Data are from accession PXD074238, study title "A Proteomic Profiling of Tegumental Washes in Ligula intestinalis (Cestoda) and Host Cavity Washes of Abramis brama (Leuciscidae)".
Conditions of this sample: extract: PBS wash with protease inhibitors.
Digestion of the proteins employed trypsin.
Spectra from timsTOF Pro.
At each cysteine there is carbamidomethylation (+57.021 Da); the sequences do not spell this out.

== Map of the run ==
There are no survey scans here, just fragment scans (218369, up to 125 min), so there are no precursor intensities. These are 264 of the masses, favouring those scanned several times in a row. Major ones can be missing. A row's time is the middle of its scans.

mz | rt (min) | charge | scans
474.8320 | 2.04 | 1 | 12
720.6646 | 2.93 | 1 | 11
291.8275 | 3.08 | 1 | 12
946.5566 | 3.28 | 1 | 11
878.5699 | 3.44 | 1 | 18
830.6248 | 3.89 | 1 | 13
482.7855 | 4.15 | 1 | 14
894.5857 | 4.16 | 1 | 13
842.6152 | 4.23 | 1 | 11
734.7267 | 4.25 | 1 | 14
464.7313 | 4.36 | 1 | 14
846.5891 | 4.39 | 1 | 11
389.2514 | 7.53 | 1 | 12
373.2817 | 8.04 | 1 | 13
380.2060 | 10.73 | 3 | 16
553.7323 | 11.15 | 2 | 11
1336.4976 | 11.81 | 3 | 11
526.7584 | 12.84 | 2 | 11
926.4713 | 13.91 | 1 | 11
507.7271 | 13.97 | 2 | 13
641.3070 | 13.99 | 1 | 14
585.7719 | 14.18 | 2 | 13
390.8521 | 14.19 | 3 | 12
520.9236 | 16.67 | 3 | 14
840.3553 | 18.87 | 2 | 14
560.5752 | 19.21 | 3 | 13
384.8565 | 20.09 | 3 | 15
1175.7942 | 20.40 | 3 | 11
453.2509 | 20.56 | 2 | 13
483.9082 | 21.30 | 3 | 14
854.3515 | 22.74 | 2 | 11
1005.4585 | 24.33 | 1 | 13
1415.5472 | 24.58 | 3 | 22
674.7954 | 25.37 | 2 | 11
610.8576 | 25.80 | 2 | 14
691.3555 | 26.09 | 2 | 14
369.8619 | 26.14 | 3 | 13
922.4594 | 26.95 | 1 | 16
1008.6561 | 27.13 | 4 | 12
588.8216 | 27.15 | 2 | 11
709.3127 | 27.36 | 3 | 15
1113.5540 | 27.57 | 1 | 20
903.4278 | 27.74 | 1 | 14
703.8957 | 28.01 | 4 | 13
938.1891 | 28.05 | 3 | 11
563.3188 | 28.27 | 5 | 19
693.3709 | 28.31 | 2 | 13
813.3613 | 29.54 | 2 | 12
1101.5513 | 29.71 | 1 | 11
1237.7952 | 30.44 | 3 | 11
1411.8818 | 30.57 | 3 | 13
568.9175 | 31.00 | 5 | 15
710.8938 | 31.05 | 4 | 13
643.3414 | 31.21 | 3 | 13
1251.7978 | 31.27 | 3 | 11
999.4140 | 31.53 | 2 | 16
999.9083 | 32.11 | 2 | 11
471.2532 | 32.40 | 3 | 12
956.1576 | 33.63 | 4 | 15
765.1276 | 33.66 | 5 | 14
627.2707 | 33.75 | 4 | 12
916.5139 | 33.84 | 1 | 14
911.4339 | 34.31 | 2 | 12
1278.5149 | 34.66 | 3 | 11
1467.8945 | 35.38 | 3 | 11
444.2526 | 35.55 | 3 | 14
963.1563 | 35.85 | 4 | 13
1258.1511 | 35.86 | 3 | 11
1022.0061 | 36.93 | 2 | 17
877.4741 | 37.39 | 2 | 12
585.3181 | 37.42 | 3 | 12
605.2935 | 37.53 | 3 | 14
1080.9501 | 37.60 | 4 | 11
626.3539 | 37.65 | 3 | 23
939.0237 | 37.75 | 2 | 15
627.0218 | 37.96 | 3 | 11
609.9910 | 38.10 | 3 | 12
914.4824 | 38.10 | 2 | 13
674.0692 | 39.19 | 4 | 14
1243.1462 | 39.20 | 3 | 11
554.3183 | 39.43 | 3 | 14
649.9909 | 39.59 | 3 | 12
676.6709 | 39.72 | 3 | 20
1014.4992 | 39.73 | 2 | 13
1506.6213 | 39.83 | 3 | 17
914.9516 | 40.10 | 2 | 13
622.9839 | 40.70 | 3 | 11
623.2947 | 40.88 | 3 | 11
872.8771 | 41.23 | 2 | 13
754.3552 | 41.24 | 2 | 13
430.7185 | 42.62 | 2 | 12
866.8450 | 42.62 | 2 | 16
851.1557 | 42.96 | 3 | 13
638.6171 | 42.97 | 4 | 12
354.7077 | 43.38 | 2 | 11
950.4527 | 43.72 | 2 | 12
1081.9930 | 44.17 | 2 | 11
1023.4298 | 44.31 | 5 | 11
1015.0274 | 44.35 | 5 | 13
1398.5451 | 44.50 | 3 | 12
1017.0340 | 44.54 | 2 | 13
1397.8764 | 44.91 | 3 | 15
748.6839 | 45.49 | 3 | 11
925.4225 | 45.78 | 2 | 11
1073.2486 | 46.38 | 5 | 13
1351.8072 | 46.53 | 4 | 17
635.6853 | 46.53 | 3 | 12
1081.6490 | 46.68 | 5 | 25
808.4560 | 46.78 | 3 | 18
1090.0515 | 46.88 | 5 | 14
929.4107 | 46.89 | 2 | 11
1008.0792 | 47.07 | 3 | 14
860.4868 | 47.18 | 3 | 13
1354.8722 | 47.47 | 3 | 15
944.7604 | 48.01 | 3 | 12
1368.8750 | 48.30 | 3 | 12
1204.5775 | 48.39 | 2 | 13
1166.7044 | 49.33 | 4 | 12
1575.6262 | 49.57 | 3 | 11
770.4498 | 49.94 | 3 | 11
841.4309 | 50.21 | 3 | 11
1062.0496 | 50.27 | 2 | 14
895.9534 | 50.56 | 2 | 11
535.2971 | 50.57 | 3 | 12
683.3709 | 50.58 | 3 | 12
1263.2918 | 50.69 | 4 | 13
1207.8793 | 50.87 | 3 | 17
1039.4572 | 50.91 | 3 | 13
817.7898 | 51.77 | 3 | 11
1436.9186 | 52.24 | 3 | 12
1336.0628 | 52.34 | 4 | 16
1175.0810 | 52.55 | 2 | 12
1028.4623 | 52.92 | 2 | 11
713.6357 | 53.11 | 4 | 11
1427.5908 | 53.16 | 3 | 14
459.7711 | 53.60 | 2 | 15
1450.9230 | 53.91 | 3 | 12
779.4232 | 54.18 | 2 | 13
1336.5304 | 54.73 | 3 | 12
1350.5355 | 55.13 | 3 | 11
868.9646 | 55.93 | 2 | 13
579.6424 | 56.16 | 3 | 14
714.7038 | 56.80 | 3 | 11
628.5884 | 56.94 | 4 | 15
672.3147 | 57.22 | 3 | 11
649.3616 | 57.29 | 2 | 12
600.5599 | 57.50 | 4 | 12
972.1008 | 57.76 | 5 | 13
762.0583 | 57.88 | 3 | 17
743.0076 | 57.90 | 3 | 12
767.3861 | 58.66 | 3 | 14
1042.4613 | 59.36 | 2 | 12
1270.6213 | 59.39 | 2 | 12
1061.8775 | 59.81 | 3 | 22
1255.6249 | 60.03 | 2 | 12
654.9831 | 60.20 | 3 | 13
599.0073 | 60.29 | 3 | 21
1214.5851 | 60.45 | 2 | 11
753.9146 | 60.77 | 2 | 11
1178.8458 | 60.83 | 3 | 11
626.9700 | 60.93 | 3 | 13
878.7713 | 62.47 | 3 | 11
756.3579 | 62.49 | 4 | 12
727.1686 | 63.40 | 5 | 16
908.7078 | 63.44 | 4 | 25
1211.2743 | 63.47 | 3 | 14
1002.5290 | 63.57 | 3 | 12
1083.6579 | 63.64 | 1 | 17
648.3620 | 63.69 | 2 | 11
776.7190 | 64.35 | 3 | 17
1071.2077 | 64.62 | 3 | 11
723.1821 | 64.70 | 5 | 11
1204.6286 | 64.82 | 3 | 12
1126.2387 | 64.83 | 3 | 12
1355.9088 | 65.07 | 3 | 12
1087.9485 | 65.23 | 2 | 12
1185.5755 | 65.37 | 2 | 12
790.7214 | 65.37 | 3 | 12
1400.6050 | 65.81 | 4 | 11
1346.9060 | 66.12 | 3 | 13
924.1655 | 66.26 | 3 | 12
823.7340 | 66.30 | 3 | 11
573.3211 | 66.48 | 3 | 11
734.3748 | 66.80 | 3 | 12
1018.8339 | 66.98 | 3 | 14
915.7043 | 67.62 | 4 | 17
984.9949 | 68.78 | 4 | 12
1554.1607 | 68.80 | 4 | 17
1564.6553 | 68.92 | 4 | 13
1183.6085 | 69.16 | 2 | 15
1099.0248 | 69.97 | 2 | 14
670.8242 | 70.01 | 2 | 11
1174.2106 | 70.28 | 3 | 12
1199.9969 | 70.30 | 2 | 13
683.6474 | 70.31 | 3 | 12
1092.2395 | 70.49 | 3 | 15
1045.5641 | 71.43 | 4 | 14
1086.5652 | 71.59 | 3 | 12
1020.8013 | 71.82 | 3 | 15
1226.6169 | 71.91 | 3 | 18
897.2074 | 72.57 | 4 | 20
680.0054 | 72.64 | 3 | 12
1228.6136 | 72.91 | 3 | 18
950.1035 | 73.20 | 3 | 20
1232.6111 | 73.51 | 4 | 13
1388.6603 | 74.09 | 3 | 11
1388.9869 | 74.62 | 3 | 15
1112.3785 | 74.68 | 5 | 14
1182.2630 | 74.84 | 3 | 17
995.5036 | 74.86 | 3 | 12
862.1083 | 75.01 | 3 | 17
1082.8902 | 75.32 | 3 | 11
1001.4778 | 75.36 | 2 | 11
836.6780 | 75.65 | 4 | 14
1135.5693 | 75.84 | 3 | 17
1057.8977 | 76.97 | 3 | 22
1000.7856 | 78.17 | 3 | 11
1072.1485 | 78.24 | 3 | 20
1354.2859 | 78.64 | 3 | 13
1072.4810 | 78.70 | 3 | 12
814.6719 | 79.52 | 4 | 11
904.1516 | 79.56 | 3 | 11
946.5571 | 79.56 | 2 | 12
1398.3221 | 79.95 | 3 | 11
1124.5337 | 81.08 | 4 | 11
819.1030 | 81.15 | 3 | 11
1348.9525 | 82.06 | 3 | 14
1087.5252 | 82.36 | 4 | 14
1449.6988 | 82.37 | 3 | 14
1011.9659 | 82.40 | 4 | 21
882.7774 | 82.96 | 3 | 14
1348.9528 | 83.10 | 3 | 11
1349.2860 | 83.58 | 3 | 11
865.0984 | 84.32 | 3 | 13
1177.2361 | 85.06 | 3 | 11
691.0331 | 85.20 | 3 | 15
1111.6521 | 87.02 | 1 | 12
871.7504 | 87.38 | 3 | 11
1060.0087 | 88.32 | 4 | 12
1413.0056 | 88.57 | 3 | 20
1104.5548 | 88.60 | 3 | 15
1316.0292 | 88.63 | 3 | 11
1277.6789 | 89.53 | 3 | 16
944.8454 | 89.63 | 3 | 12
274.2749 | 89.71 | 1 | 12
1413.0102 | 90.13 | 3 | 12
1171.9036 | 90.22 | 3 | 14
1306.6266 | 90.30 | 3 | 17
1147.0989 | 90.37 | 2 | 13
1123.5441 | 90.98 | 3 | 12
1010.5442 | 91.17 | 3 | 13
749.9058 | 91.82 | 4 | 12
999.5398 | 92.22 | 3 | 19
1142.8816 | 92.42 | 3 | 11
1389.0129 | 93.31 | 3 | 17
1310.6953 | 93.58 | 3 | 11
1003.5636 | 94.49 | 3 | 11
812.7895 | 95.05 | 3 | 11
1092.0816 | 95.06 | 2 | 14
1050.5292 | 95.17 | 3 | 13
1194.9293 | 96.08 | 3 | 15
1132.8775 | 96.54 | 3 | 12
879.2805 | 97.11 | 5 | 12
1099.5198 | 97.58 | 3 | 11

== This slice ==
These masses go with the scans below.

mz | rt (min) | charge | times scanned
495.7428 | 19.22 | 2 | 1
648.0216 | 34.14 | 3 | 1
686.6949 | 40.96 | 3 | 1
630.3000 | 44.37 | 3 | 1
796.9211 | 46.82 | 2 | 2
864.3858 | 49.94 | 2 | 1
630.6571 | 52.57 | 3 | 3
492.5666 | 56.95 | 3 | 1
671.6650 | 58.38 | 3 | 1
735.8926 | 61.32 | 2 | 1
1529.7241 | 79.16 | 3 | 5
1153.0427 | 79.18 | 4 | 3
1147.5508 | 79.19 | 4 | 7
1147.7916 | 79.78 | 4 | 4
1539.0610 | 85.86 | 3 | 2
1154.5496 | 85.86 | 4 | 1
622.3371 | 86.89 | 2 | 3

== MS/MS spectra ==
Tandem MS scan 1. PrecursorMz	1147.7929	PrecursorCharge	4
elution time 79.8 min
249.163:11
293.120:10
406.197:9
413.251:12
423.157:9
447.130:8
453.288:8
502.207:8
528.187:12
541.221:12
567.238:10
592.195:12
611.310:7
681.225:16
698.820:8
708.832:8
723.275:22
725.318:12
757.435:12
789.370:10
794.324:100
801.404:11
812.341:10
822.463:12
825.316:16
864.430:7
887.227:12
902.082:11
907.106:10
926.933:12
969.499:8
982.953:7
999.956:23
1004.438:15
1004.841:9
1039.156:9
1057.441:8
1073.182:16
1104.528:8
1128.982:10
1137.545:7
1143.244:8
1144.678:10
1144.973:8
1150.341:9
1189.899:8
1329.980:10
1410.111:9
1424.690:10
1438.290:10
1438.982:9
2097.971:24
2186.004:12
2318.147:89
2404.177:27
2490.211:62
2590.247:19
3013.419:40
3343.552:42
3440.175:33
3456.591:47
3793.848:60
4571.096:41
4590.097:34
Peptide call: IYEDSDAPLQLKGFYEEVSSPLLSEVN(+0.98)FHYPDNTVNSLTR
Match confidence: 0.35
Other candidates: IYEDSDAPLQLKGFYEEVSSPLLSEVNFHYPDNTVNSLTR via the M+1 peak 0.15; IYEDSDAPLQLKGFYEEVSSPLLSEVNFHYPDN(+0.98)TVNSLTR 0.05; IYEDSDAPLQLKGFYEEVSSPLLSEVNFHYPDNTVN(+0.98)SLTR 0.05
Fragment annotation for the leading candidate:
* 794.324 = b7
* 3456.591 = y30
* 3343.552 = y29
* 2404.177 = y21
* 2097.971 = b18
* 999.956 = b17++
* 723.275 = b6
* 2590.247 = y23
* 1004.438 = b9
* 926.933 = b16-NH3++
* 249.163 = a2
* 1424.690 = y25++
* 907.106 = y24+++
* 406.197 = b3
* 708.832 = y12++
* 447.130 = internal EDSD

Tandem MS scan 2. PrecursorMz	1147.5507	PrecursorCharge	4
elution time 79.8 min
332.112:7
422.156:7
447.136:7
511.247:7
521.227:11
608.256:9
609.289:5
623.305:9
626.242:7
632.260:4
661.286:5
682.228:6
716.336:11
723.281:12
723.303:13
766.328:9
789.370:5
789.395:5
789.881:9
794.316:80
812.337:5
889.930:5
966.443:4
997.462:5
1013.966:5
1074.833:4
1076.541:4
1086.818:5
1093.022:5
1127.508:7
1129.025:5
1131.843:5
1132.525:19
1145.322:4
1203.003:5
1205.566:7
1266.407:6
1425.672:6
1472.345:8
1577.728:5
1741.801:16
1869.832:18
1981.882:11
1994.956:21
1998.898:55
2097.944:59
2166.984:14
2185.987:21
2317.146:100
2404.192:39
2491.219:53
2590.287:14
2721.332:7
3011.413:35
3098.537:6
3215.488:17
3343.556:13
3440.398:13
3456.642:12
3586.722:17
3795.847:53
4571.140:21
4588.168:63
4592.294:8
Peptide call: IYEDSDAPLQLKGFYEEVSSPLLSEVNFHYPDNTVNSLTR
Match confidence: 0.60
Fragment annotation:
* 794.316 = b7
* 1998.898 = b17
* 1132.525 = b10
* 2166.984 = b19-H2O
* 723.281 = b6
* 521.227 = b4
* 1981.882 = b17-NH3
* 608.256 = b5
* 766.328 = a7
* 447.136 = internal EDSD
* 422.156 = internal YEE
* 789.395 = b14++
* 1093.022 = b19++

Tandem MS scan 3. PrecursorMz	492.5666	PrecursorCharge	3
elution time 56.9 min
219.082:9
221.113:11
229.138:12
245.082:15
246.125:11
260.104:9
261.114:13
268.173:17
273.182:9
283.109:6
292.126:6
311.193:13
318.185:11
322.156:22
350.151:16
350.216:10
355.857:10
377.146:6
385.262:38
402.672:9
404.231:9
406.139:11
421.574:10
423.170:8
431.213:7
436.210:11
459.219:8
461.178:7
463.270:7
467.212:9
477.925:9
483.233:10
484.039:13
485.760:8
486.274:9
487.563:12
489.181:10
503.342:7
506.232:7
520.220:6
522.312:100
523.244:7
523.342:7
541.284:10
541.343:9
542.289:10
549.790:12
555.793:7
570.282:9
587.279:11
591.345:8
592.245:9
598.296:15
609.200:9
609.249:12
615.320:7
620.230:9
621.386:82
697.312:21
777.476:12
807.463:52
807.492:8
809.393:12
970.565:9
Peptide call: DMMQYWVHLPR
Match confidence: 0.99
Fragment annotation:
* 522.312 = y4
* 621.386 = y5
* 807.463 = y6
* 385.262 = y3
* 311.193 = y5++
* 609.249 = internal MQYW
* 549.790 = y8++
* 350.216 = internal VHL
* 541.284 = y8-NH3++
* 219.082 = a2
* 404.231 = y6++
* 423.170 = internal MQY
* 485.760 = y7++
* 615.320 = y9++

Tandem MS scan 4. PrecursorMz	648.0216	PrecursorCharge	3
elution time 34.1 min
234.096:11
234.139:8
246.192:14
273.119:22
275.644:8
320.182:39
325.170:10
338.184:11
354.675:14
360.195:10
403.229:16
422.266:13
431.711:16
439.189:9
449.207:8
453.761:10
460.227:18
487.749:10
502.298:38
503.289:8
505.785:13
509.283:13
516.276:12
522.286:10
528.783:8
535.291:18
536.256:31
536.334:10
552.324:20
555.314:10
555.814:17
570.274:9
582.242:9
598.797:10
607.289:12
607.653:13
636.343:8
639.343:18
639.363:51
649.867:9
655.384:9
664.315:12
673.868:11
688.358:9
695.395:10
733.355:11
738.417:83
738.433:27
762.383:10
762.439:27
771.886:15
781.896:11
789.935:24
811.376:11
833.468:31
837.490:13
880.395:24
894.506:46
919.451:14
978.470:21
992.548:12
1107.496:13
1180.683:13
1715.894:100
Peptide call: IIHGNQVATNGVVHVIDR
Match confidence: 0.99
Fragment annotation:
* 1715.894 = y16
* 639.363 = y5
* 894.506 = y8
* 320.182 = y5++
* 502.298 = y4
* 833.468 = b8
* 762.439 = b7
* 738.433 = y6
* 789.935 = y15++
* 273.119 = y2-NH3
* 535.291 = b5
* 403.229 = y3
* 837.490 = y7
* 516.276 = b10-NH3++
* 555.314 = y10++
* 695.395 = y13-H2O++

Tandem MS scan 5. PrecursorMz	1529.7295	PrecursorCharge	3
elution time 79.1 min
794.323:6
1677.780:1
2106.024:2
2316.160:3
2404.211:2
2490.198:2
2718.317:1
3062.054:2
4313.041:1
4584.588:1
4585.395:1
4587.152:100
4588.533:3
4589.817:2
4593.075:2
Peptide call: IYEDSDAPLQLKGFYEEVSSPLLSEVNFHYPDNTVNSLTR
Match confidence: 0.60
Fragment annotation:
* 794.323 = b7
* 2316.160 = y20
* 2490.198 = y22
* 2106.024 = y18
* 2718.317 = y24
* 1677.780 = y14

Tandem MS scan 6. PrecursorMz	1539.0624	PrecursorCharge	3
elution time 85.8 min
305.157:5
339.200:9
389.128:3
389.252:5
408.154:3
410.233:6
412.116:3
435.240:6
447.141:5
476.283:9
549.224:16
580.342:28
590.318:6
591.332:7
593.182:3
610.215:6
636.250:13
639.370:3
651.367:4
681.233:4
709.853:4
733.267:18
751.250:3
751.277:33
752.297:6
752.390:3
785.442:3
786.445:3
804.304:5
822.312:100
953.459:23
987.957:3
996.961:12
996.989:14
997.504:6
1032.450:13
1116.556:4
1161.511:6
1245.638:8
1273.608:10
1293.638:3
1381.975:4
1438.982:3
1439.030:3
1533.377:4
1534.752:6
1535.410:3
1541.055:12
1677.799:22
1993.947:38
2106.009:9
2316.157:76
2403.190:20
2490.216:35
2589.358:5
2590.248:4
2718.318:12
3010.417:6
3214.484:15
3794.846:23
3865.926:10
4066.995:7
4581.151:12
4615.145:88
Peptide call: (+27.99)-IYEDSDAPLQLKGFYEEVSSPLLSEVNFHYPDNTVNSLTR
Match confidence: 0.90
Fragment annotation:
* 822.312 = b7
* 2316.157 = y20
* 2490.216 = y22
* 751.277 = b6
* 953.459 = y16++
* 1677.799 = y14
* 2403.190 = y21
* 733.267 = b6-H2O
* 549.224 = b4
* 3214.484 = y28
* 1032.450 = b9
* 636.250 = b5
* 2718.318 = y24
* 996.961 = y17++
* 1273.608 = b11
* 476.283 = y4
* 339.200 = internal PLQ
* 2106.009 = y18
* 1245.638 = y22++
* 4066.995 = y36
* 590.318 = y5
* 3010.417 = y26
* 804.304 = b7-H2O
* 389.252 = y3
* 1116.556 = y10
* 1533.377 = precursor-NH3+++
* 389.128 = internal DSDA
* 639.370 = internal PLLSEV
* 987.957 = y17-H2O++

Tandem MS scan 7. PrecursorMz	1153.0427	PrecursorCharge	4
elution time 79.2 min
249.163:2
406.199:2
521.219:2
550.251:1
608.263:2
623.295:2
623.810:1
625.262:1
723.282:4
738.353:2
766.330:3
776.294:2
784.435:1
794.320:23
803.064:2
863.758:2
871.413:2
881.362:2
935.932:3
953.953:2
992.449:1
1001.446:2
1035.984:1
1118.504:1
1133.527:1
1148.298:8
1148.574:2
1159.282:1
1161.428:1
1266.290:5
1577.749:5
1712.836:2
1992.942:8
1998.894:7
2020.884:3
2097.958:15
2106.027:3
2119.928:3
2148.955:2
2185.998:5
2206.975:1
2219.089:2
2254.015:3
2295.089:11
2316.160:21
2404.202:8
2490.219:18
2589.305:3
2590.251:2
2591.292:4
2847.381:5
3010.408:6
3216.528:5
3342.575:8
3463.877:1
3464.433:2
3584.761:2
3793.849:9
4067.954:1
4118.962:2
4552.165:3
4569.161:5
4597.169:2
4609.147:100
Peptide call: unidentified

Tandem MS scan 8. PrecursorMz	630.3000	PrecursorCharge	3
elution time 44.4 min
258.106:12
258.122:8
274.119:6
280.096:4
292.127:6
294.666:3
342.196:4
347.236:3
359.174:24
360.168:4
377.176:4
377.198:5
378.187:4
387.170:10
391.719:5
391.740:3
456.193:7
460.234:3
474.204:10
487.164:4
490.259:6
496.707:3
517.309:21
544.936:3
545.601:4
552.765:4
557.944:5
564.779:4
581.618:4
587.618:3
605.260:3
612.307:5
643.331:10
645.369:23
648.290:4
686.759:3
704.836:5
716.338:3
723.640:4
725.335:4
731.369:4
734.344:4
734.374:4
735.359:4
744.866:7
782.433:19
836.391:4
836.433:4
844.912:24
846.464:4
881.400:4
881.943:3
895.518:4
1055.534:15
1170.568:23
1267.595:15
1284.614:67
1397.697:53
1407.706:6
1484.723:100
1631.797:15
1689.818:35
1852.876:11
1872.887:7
Peptide call: EAGFSLNDCIHQSLAAR
Match confidence: 0.99
Fragment annotation:
* 1484.723 = y13
* 1284.614 = y11
* 1397.697 = y12
* 844.912 = y15++
* 645.369 = y6
* 1170.568 = y10
* 517.309 = y5
* 782.433 = y7
* 1267.595 = y11-NH3
* 1631.797 = y14
* 1055.534 = y9
* 258.106 = b3
* 387.170 = b4-H2O
* 274.119 = internal GFS-H2O
* 292.127 = internal GFS
* 391.719 = y7++
* 836.391 = y15-NH3++
* 895.518 = y8

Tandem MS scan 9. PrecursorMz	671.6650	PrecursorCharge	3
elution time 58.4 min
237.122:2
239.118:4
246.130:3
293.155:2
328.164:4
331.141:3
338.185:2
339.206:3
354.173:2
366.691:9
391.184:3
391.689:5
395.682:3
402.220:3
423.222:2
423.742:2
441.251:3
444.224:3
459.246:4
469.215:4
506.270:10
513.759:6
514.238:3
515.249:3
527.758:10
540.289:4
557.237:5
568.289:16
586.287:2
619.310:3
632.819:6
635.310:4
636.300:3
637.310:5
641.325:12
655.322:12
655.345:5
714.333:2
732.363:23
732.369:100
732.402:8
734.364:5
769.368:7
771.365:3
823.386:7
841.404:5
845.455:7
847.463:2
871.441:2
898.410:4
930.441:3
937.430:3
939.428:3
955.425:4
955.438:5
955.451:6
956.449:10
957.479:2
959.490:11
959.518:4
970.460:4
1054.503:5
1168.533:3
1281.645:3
Peptide call: HTVMVSWGGVNIPESPFR
Match confidence: 0.99
Fragment annotation:
* 732.369 = y6
* 568.289 = b5
* 641.325 = b12++
* 655.322 = b6
* 959.490 = y8
* 506.270 = y4
* 527.758 = b10++
* 366.691 = y6++
* 823.386 = b7-H2O
* 845.455 = y7
* 955.451 = b9
* 632.819 = b12-NH3++
* 637.310 = b6-H2O
* 841.404 = b7
* 1054.503 = b10
* 239.118 = b2
* 469.215 = b4
* 898.410 = b8
* 635.310 = y5
* 328.164 = b6++
* 402.220 = y3-NH3
* 937.430 = b9-H2O
* 331.141 = internal SWG
* 1281.645 = b12
* 423.222 = y7++
* 338.185 = b3

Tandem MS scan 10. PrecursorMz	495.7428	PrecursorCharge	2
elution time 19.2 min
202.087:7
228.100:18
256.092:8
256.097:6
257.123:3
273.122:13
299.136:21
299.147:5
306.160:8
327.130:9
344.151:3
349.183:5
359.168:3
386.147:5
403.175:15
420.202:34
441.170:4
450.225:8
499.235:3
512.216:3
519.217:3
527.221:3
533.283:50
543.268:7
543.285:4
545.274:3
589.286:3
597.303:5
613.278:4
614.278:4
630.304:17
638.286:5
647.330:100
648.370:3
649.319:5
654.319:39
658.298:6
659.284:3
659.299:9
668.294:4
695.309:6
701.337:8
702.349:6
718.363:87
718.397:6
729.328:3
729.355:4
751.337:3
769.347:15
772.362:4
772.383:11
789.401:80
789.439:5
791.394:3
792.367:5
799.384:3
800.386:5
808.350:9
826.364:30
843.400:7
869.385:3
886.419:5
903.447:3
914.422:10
Peptide call: SNAANLNMR
Match confidence: 0.99
Fragment annotation:
* 647.330 = y5
* 718.363 = y6
* 789.401 = y7
* 533.283 = y4
* 420.202 = y3
* 630.304 = y5-NH3
* 403.175 = y3-NH3
* 273.122 = b3
* 772.383 = y7-NH3
* 327.130 = b4-NH3
* 306.160 = y2
* 701.337 = y6-NH3
* 256.092 = b3-NH3
* 886.419 = y8-NH3
* 441.170 = b5-NH3
* 668.294 = b7-NH3
* 903.447 = y8
* 344.151 = b4
* 257.123 = internal NAA

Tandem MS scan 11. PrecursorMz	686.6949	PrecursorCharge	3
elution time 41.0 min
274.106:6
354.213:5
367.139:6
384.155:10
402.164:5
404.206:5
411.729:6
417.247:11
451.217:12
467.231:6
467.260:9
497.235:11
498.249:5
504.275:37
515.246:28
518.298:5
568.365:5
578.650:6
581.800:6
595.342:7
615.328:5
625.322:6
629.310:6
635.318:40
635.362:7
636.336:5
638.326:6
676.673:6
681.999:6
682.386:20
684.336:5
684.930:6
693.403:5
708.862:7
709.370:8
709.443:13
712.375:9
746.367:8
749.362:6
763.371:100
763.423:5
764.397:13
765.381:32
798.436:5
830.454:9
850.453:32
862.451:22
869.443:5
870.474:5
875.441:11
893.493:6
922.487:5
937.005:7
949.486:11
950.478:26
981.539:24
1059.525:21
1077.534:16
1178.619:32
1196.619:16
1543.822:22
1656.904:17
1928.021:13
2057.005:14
Peptide call: EGSQLKPQIQSVQM(+15.99)AIER
Match confidence: 0.99
Fragment annotation:
* 763.371 = y6
* 635.318 = y5
* 850.453 = b8-H2O
* 1178.619 = b11-H2O
* 515.246 = b5
* 981.539 = b9
* 862.451 = y7
* 1543.822 = y13
* 1059.525 = y9-H2O
* 1656.904 = y14
* 1077.534 = y9
* 1196.619 = b11
* 497.235 = b5-H2O
* 949.486 = y8
* 417.247 = y3
* 384.155 = b4-H2O
* 712.375 = b13++
* 467.260 = internal PQIQ
* 625.322 = b6-H2O
* 274.106 = b3
* 763.423 = y13-H2O++
* 869.443 = b16-NH3++
* 354.213 = internal KPQ
* 402.164 = b4

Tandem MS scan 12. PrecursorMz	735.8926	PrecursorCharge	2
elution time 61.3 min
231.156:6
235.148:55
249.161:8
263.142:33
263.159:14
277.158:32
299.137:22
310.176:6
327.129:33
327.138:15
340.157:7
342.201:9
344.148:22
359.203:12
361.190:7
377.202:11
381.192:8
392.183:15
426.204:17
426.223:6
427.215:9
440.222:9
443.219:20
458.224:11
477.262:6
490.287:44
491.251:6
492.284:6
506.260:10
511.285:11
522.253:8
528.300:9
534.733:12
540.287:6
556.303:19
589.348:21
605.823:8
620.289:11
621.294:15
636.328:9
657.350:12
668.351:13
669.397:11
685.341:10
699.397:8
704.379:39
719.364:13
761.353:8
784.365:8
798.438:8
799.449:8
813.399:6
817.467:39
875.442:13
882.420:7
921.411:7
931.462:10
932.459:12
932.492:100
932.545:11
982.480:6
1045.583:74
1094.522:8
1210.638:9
Peptide call: VYYLDLDVLETK
Match confidence: 0.99
Fragment annotation:
* 932.492 = y8
* 1045.583 = y9
* 235.148 = a2
* 490.287 = y4
* 817.467 = y7
* 704.379 = y6
* 263.142 = b2
* 344.148 = internal DLD
* 589.348 = y5
* 426.204 = b3
* 392.183 = internal YLD
* 377.202 = y3
* 342.201 = internal LDL
* 799.449 = y7-H2O
* 882.420 = b7

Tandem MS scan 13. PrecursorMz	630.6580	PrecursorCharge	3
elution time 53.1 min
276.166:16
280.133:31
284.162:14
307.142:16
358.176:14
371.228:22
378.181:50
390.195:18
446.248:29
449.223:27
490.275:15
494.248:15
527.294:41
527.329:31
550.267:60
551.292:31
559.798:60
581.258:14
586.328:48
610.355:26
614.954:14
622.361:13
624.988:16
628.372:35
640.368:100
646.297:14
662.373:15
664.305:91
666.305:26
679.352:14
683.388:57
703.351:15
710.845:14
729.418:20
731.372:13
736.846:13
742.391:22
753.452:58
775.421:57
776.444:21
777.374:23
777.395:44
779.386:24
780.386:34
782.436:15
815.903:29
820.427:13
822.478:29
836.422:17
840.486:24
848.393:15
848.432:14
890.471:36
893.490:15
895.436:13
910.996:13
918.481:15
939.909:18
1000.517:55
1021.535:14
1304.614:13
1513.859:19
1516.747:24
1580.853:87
Peptide call: KLEPTALSCILNTAACK
Match confidence: 0.99
Fragment annotation:
* 640.368 = b6
* 664.305 = y6
* 550.267 = y5
* 753.452 = b7
* 1000.517 = b9
* 378.181 = y3
* 777.395 = y7
* 890.471 = y8
* 815.903 = y15-H2O++
* 822.478 = b8-H2O
* 449.223 = y4
* 840.486 = b8
* 371.228 = b3
* 276.166 = b5-H2O++
* 307.142 = y2
* 624.988 = precursor-NH3+++
* 703.351 = y13-NH3++
* 646.297 = y6-H2O
* 358.176 = internal NTAA
* 622.361 = b6-H2O

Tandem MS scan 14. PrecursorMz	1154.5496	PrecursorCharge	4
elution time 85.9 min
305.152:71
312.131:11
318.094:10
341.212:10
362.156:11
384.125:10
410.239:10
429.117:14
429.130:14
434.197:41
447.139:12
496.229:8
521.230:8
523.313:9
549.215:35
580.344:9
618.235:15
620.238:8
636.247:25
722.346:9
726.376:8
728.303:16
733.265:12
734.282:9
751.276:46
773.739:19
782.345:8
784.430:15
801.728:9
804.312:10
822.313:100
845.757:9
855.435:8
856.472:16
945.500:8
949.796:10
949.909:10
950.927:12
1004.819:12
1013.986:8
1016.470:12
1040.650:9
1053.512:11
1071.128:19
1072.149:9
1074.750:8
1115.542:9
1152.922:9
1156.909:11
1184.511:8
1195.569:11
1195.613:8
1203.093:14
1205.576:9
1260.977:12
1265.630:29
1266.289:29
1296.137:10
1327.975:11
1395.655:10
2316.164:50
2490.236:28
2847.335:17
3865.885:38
Peptide call: (+27.99)-IYEDSDAPLQLKGFYEEVSSPLLSEVNFHYPDNTVNSLTR
Match confidence: 0.40
Fragment annotation:
* 822.313 = b7
* 305.152 = b2
* 2316.164 = y20
* 751.276 = b6
* 434.197 = b3
* 549.215 = b4
* 2490.236 = y22
* 636.247 = b5
* 2847.335 = y25
* 618.235 = b5-H2O
* 733.265 = b6-H2O
* 1053.512 = y18++
* 804.312 = b7-H2O
* 949.796 = y25+++
* 410.239 = internal APLQ
* 318.094 = internal DSD
* 801.728 = y21+++
* 1013.986 = b17++

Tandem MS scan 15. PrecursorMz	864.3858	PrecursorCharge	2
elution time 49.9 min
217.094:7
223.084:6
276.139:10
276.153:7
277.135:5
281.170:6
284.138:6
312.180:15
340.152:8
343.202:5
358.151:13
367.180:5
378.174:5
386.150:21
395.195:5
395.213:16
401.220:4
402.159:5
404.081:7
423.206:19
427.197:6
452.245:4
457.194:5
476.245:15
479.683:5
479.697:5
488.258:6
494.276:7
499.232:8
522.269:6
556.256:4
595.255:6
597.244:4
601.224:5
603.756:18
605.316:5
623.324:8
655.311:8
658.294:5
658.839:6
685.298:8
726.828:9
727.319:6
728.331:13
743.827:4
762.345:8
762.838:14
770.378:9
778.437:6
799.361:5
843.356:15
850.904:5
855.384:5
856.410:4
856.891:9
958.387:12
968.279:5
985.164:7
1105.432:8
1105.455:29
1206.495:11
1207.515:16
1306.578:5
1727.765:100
Peptide call: GFAFVTFDDHDSVDR
Match confidence: 0.99
Fragment annotation:
* 1727.765 = precursor
* 1105.455 = y9
* 423.206 = b4
* 603.756 = y10++
* 476.245 = y4
* 843.356 = y7
* 728.331 = y6
* 958.387 = y8
* 1206.495 = y10
* 276.139 = b3
* 726.828 = y12++
* 770.378 = b7
* 623.324 = b6
* 762.345 = y13++
* 494.276 = a5
* 522.269 = b5
* 855.384 = precursor-H2O++
* 479.697 = y8++
* 605.316 = b6-H2O

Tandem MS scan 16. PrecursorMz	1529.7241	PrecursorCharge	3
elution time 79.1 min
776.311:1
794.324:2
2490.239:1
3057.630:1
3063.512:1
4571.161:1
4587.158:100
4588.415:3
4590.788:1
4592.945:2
Peptide call: IYEDSDAPLQLKGFYEEVSSPLLSEVNFHYPDNTVNSLTR
Match confidence: 0.60
Fragment annotation:
* 794.324 = b7
* 2490.239 = y22
* 776.311 = b7-H2O

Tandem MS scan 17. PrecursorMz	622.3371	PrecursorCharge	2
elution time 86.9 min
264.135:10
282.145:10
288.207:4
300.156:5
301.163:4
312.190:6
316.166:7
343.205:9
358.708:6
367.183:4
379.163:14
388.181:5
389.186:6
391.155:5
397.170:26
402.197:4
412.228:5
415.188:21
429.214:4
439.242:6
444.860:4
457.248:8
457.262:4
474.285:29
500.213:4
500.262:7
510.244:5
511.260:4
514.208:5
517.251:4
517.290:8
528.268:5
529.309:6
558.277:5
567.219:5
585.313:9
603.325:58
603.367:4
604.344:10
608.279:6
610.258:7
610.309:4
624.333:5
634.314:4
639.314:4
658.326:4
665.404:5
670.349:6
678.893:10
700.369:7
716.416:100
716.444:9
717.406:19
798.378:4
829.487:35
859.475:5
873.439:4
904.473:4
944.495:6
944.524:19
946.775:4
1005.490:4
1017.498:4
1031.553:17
Peptide call: (+27.99)-LASDLLEWIR
Match confidence: 0.90
Fragment annotation:
* 716.416 = y5
* 603.325 = y4
* 829.487 = y6
* 474.285 = y3
* 397.170 = b4-H2O
* 415.188 = b4
* 944.524 = y7
* 1031.553 = y8
* 282.145 = b3-H2O
* 585.313 = y4-H2O
* 358.708 = y5++
* 528.268 = b5
* 300.156 = b3
* 457.262 = y3-NH3
* 429.214 = internal LEW
* 288.207 = y2

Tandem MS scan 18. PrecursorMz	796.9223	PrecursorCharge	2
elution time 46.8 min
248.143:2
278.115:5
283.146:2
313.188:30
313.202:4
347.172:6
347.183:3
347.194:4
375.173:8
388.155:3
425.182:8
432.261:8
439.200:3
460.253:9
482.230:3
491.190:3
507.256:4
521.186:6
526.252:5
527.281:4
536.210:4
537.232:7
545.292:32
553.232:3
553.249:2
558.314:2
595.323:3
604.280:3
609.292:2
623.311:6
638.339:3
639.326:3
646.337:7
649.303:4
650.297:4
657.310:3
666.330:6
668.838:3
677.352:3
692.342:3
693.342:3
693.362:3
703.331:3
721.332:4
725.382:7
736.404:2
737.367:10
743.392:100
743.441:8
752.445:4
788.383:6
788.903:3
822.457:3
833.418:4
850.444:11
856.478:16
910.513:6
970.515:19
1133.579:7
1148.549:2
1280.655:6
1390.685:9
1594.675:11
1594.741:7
Peptide call: IAQFYNIPTPTEAK
Match confidence: 0.99
Fragment annotation:
* 743.392 = y7
* 545.292 = y5
* 313.188 = b3
* 970.515 = y9
* 856.478 = y8
* 850.444 = b7
* 737.367 = b6
* 460.253 = b4
* 1390.685 = y12-H2O
* 425.182 = internal FYN
* 432.261 = a4
* 646.337 = y6
* 725.382 = y7-H2O
* 1133.579 = y10
* 347.172 = internal AQF
* 623.311 = b5
* 1280.655 = y11
* 278.115 = internal YN
* 526.252 = internal PTPTE
* 833.418 = b7-NH3
* 527.281 = y5-H2O
* 347.194 = y3
* 595.323 = a5
* 439.200 = internal QFY

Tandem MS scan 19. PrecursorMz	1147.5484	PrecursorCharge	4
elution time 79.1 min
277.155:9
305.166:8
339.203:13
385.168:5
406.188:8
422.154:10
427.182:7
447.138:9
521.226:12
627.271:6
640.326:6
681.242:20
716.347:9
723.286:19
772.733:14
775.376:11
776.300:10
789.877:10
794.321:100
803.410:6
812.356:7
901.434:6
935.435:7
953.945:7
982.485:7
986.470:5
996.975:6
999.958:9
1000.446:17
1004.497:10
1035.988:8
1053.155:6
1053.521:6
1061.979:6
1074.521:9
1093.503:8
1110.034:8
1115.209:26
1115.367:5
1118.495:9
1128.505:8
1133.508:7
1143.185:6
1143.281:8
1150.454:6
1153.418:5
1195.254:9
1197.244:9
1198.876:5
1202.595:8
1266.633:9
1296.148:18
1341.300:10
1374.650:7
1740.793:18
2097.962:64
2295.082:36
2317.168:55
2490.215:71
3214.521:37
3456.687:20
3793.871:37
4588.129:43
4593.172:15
Relative to scan 6, this peptide measures about 28.00 Da lighter. Shared peaks include scan 6's y17++, y22 and y28. Shifted by that mass: scan 6's b4 to 521.226, b6 to 723.286, b7 to 794.321.
Peptide call: IYEDSDAPLQLKGFYEEVSSPLLSEVNFHYPDNTVNSLTR
Match confidence: 0.90
Fragment annotation:
* 794.321 = b7
* 2490.215 = y22
* 2097.962 = b18
* 3214.521 = y28
* 3793.871 = y33
* 723.286 = b6
* 772.733 = y20+++
* 339.203 = internal PLQ
* 521.226 = b4
* 776.300 = b7-H2O
* 422.154 = internal YEE
* 999.958 = b17++
* 1195.254 = y31+++
* 277.155 = b2
* 447.138 = internal EDSD
* 1143.281 = precursor-NH3++++
* 935.435 = b16++
* 996.975 = y17++
* 1053.521 = y18++
* 640.326 = y11++
* 1053.155 = y27+++

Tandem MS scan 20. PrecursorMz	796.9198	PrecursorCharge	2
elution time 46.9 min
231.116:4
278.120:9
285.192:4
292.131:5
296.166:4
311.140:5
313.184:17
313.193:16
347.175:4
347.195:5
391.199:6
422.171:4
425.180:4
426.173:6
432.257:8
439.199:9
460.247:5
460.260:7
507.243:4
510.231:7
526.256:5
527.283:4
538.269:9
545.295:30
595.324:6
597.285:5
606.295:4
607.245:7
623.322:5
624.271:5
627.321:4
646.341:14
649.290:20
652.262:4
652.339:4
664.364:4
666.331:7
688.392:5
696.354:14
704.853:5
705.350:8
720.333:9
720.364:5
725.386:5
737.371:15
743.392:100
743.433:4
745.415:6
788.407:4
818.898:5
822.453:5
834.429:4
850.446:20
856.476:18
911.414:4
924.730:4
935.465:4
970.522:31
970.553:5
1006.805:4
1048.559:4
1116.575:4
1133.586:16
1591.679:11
The same precursor as scan 18 and at about the same time. Shared peaks include scan 18's b7, y3, y5, y6, y7, y8, y9 and y10.
Peptide call: IAQFYNIPTPTEAK
Match confidence: 0.99
Fragment annotation:
* 743.392 = y7
* 970.522 = y9
* 545.295 = y5
* 850.446 = b7
* 856.476 = y8
* 313.184 = b3
* 1133.586 = y10
* 737.371 = b6
* 646.341 = y6
* 696.354 = y12-NH3++
* 538.269 = internal FYNI
* 720.333 = b6-NH3
* 439.199 = internal QFY
* 705.350 = y12++ isotope
* 460.260 = b4
* 391.199 = internal YNI
* 595.324 = a5
* 725.386 = y7-H2O
* 822.453 = a7
* 311.140 = internal FY
* 623.322 = b5
* 597.285 = internal PTPTEA
* 347.195 = y3
* 704.853 = y12++
* 425.180 = internal FYN
* 788.407 = precursor-NH3++
* 1116.575 = y10-NH3
* 296.166 = b3-NH3
* 606.295 = b5-NH3
* 527.283 = y5-H2O
* 1048.559 = b9
* 285.192 = a3
* 347.175 = internal AQF

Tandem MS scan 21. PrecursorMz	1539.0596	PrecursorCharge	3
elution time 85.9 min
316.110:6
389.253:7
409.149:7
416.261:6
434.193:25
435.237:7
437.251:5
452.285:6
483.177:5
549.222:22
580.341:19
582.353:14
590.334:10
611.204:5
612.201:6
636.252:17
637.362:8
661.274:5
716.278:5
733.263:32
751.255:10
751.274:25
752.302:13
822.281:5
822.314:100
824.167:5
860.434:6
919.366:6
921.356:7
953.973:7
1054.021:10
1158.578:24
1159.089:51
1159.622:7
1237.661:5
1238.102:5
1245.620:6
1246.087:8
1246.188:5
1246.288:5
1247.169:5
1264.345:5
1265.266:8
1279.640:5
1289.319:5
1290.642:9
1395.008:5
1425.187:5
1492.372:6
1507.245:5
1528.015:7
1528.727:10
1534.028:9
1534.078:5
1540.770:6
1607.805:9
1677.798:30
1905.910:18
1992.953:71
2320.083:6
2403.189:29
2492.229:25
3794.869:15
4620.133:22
Peptide call: (+27.99)-IYEDSDAPLQLKGFYEEVSSPLLSEVNFHYPDNTVNSLTR
Match confidence: 0.40
Fragment annotation:
* 822.314 = b7
* 1992.953 = y17
* 1159.089 = y20++ isotope
* 733.263 = b6-H2O
* 1677.798 = y14
* 2403.189 = y21
* 751.274 = b6
* 434.193 = b3
* 2492.229 = b22-H2O
* 1158.578 = y20++
* 549.222 = b4
* 1905.910 = y16
* 636.252 = b5
* 590.334 = y5
* 389.253 = y3
* 1245.620 = y22++
* 452.285 = internal PLQL
* 919.366 = b8
* 1279.640 = y11

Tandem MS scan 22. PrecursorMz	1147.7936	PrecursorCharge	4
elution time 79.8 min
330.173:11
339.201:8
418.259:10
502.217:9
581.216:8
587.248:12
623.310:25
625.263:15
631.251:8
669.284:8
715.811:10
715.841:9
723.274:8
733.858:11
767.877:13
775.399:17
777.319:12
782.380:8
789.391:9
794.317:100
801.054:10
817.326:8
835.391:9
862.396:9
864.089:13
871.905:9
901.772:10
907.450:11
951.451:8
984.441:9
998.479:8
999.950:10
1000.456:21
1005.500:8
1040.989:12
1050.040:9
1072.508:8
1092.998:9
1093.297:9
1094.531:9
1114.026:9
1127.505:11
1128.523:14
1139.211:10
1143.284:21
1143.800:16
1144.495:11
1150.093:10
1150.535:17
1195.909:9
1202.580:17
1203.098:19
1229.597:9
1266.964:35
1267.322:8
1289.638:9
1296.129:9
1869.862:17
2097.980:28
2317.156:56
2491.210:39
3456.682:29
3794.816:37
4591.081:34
Against scan 19, the neutral mass is about 0.98 Da heavier. Recurring here: scan 19's b6, b7, b17++ and b18. Moved by the same mass: scan 19's y22 to 2491.210, y33 to 3794.816.
Peptide call: IYEDSDAPLQLKGFYEEVSSPLLSEVN(+0.98)FHYPDNTVNSLTR
Match confidence: 0.60
Other candidates: IYEDSDAPLQLKGFYEEVSSPLLSEVNFHYPDNTVN(+0.98)SLTR 0.10; IYEDSDAPLQLKGFYEEVSSPLLSEVNFHYPDN(+0.98)TVNSLTR 0.10
Positional isomers that this scan does not fully resolve.
Fragment annotation for the leading candidate:
* 794.317 = b7
* 2317.156 = y20
* 2491.210 = y22
* 3794.816 = y33
* 3456.682 = y30
* 2097.980 = b18
* 1000.456 = b17++ isotope
* 1143.284 = precursor-H2O++++
* 1869.862 = b16
* 1202.580 = y21++
* 1150.535 = y20-NH3++
* 864.089 = y23+++
* 1040.989 = b18-NH3++
* 1127.505 = b20-H2O++
* 999.950 = b17++
* 1150.093 = y20-H2O++
* 1289.638 = b23-NH3++
* 1092.998 = b19++
* 789.391 = b14++
* 862.396 = b15-NH3++
* 339.201 = internal PLQ
* 723.274 = b6
* 1072.508 = y28+++
* 782.380 = y13++

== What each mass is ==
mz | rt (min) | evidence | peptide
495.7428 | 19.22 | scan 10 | SNAANLNMR
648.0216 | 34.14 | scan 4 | IIHGNQVATNGVVHVIDR
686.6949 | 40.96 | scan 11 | EGSQLKPQIQSVQM(+15.99)AIER
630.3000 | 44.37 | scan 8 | EAGFSLNDCIHQSLAAR
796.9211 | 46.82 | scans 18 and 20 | IAQFYNIPTPTEAK
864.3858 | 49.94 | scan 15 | GFAFVTFDDHDSVDR
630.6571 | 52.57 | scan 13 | KLEPTALSCILNTAACK
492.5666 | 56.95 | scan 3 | DMMQYWVHLPR
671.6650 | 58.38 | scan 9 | HTVMVSWGGVNIPESPFR
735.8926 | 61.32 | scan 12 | VYYLDLDVLETK
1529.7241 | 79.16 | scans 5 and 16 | IYEDSDAPLQLKGFYEEVSSPLLSEVNFHYPDNTVNSLTR (uncertain)
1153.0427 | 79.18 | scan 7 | no label
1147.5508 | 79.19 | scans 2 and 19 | IYEDSDAPLQLKGFYEEVSSPLLSEVNFHYPDNTVNSLTR
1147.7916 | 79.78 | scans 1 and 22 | IYEDSDAPLQLKGFYEEVSSPLLSEVN(+0.98)FHYPDNTVNSLTR (uncertain)
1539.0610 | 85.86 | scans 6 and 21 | (+27.99)-IYEDSDAPLQLKGFYEEVSSPLLSEVNFHYPDNTVNSLTR
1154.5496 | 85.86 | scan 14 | (+27.99)-IYEDSDAPLQLKGFYEEVSSPLLSEVNFHYPDNTVNSLTR (only a guess)
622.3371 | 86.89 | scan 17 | (+27.99)-LASDLLEWIR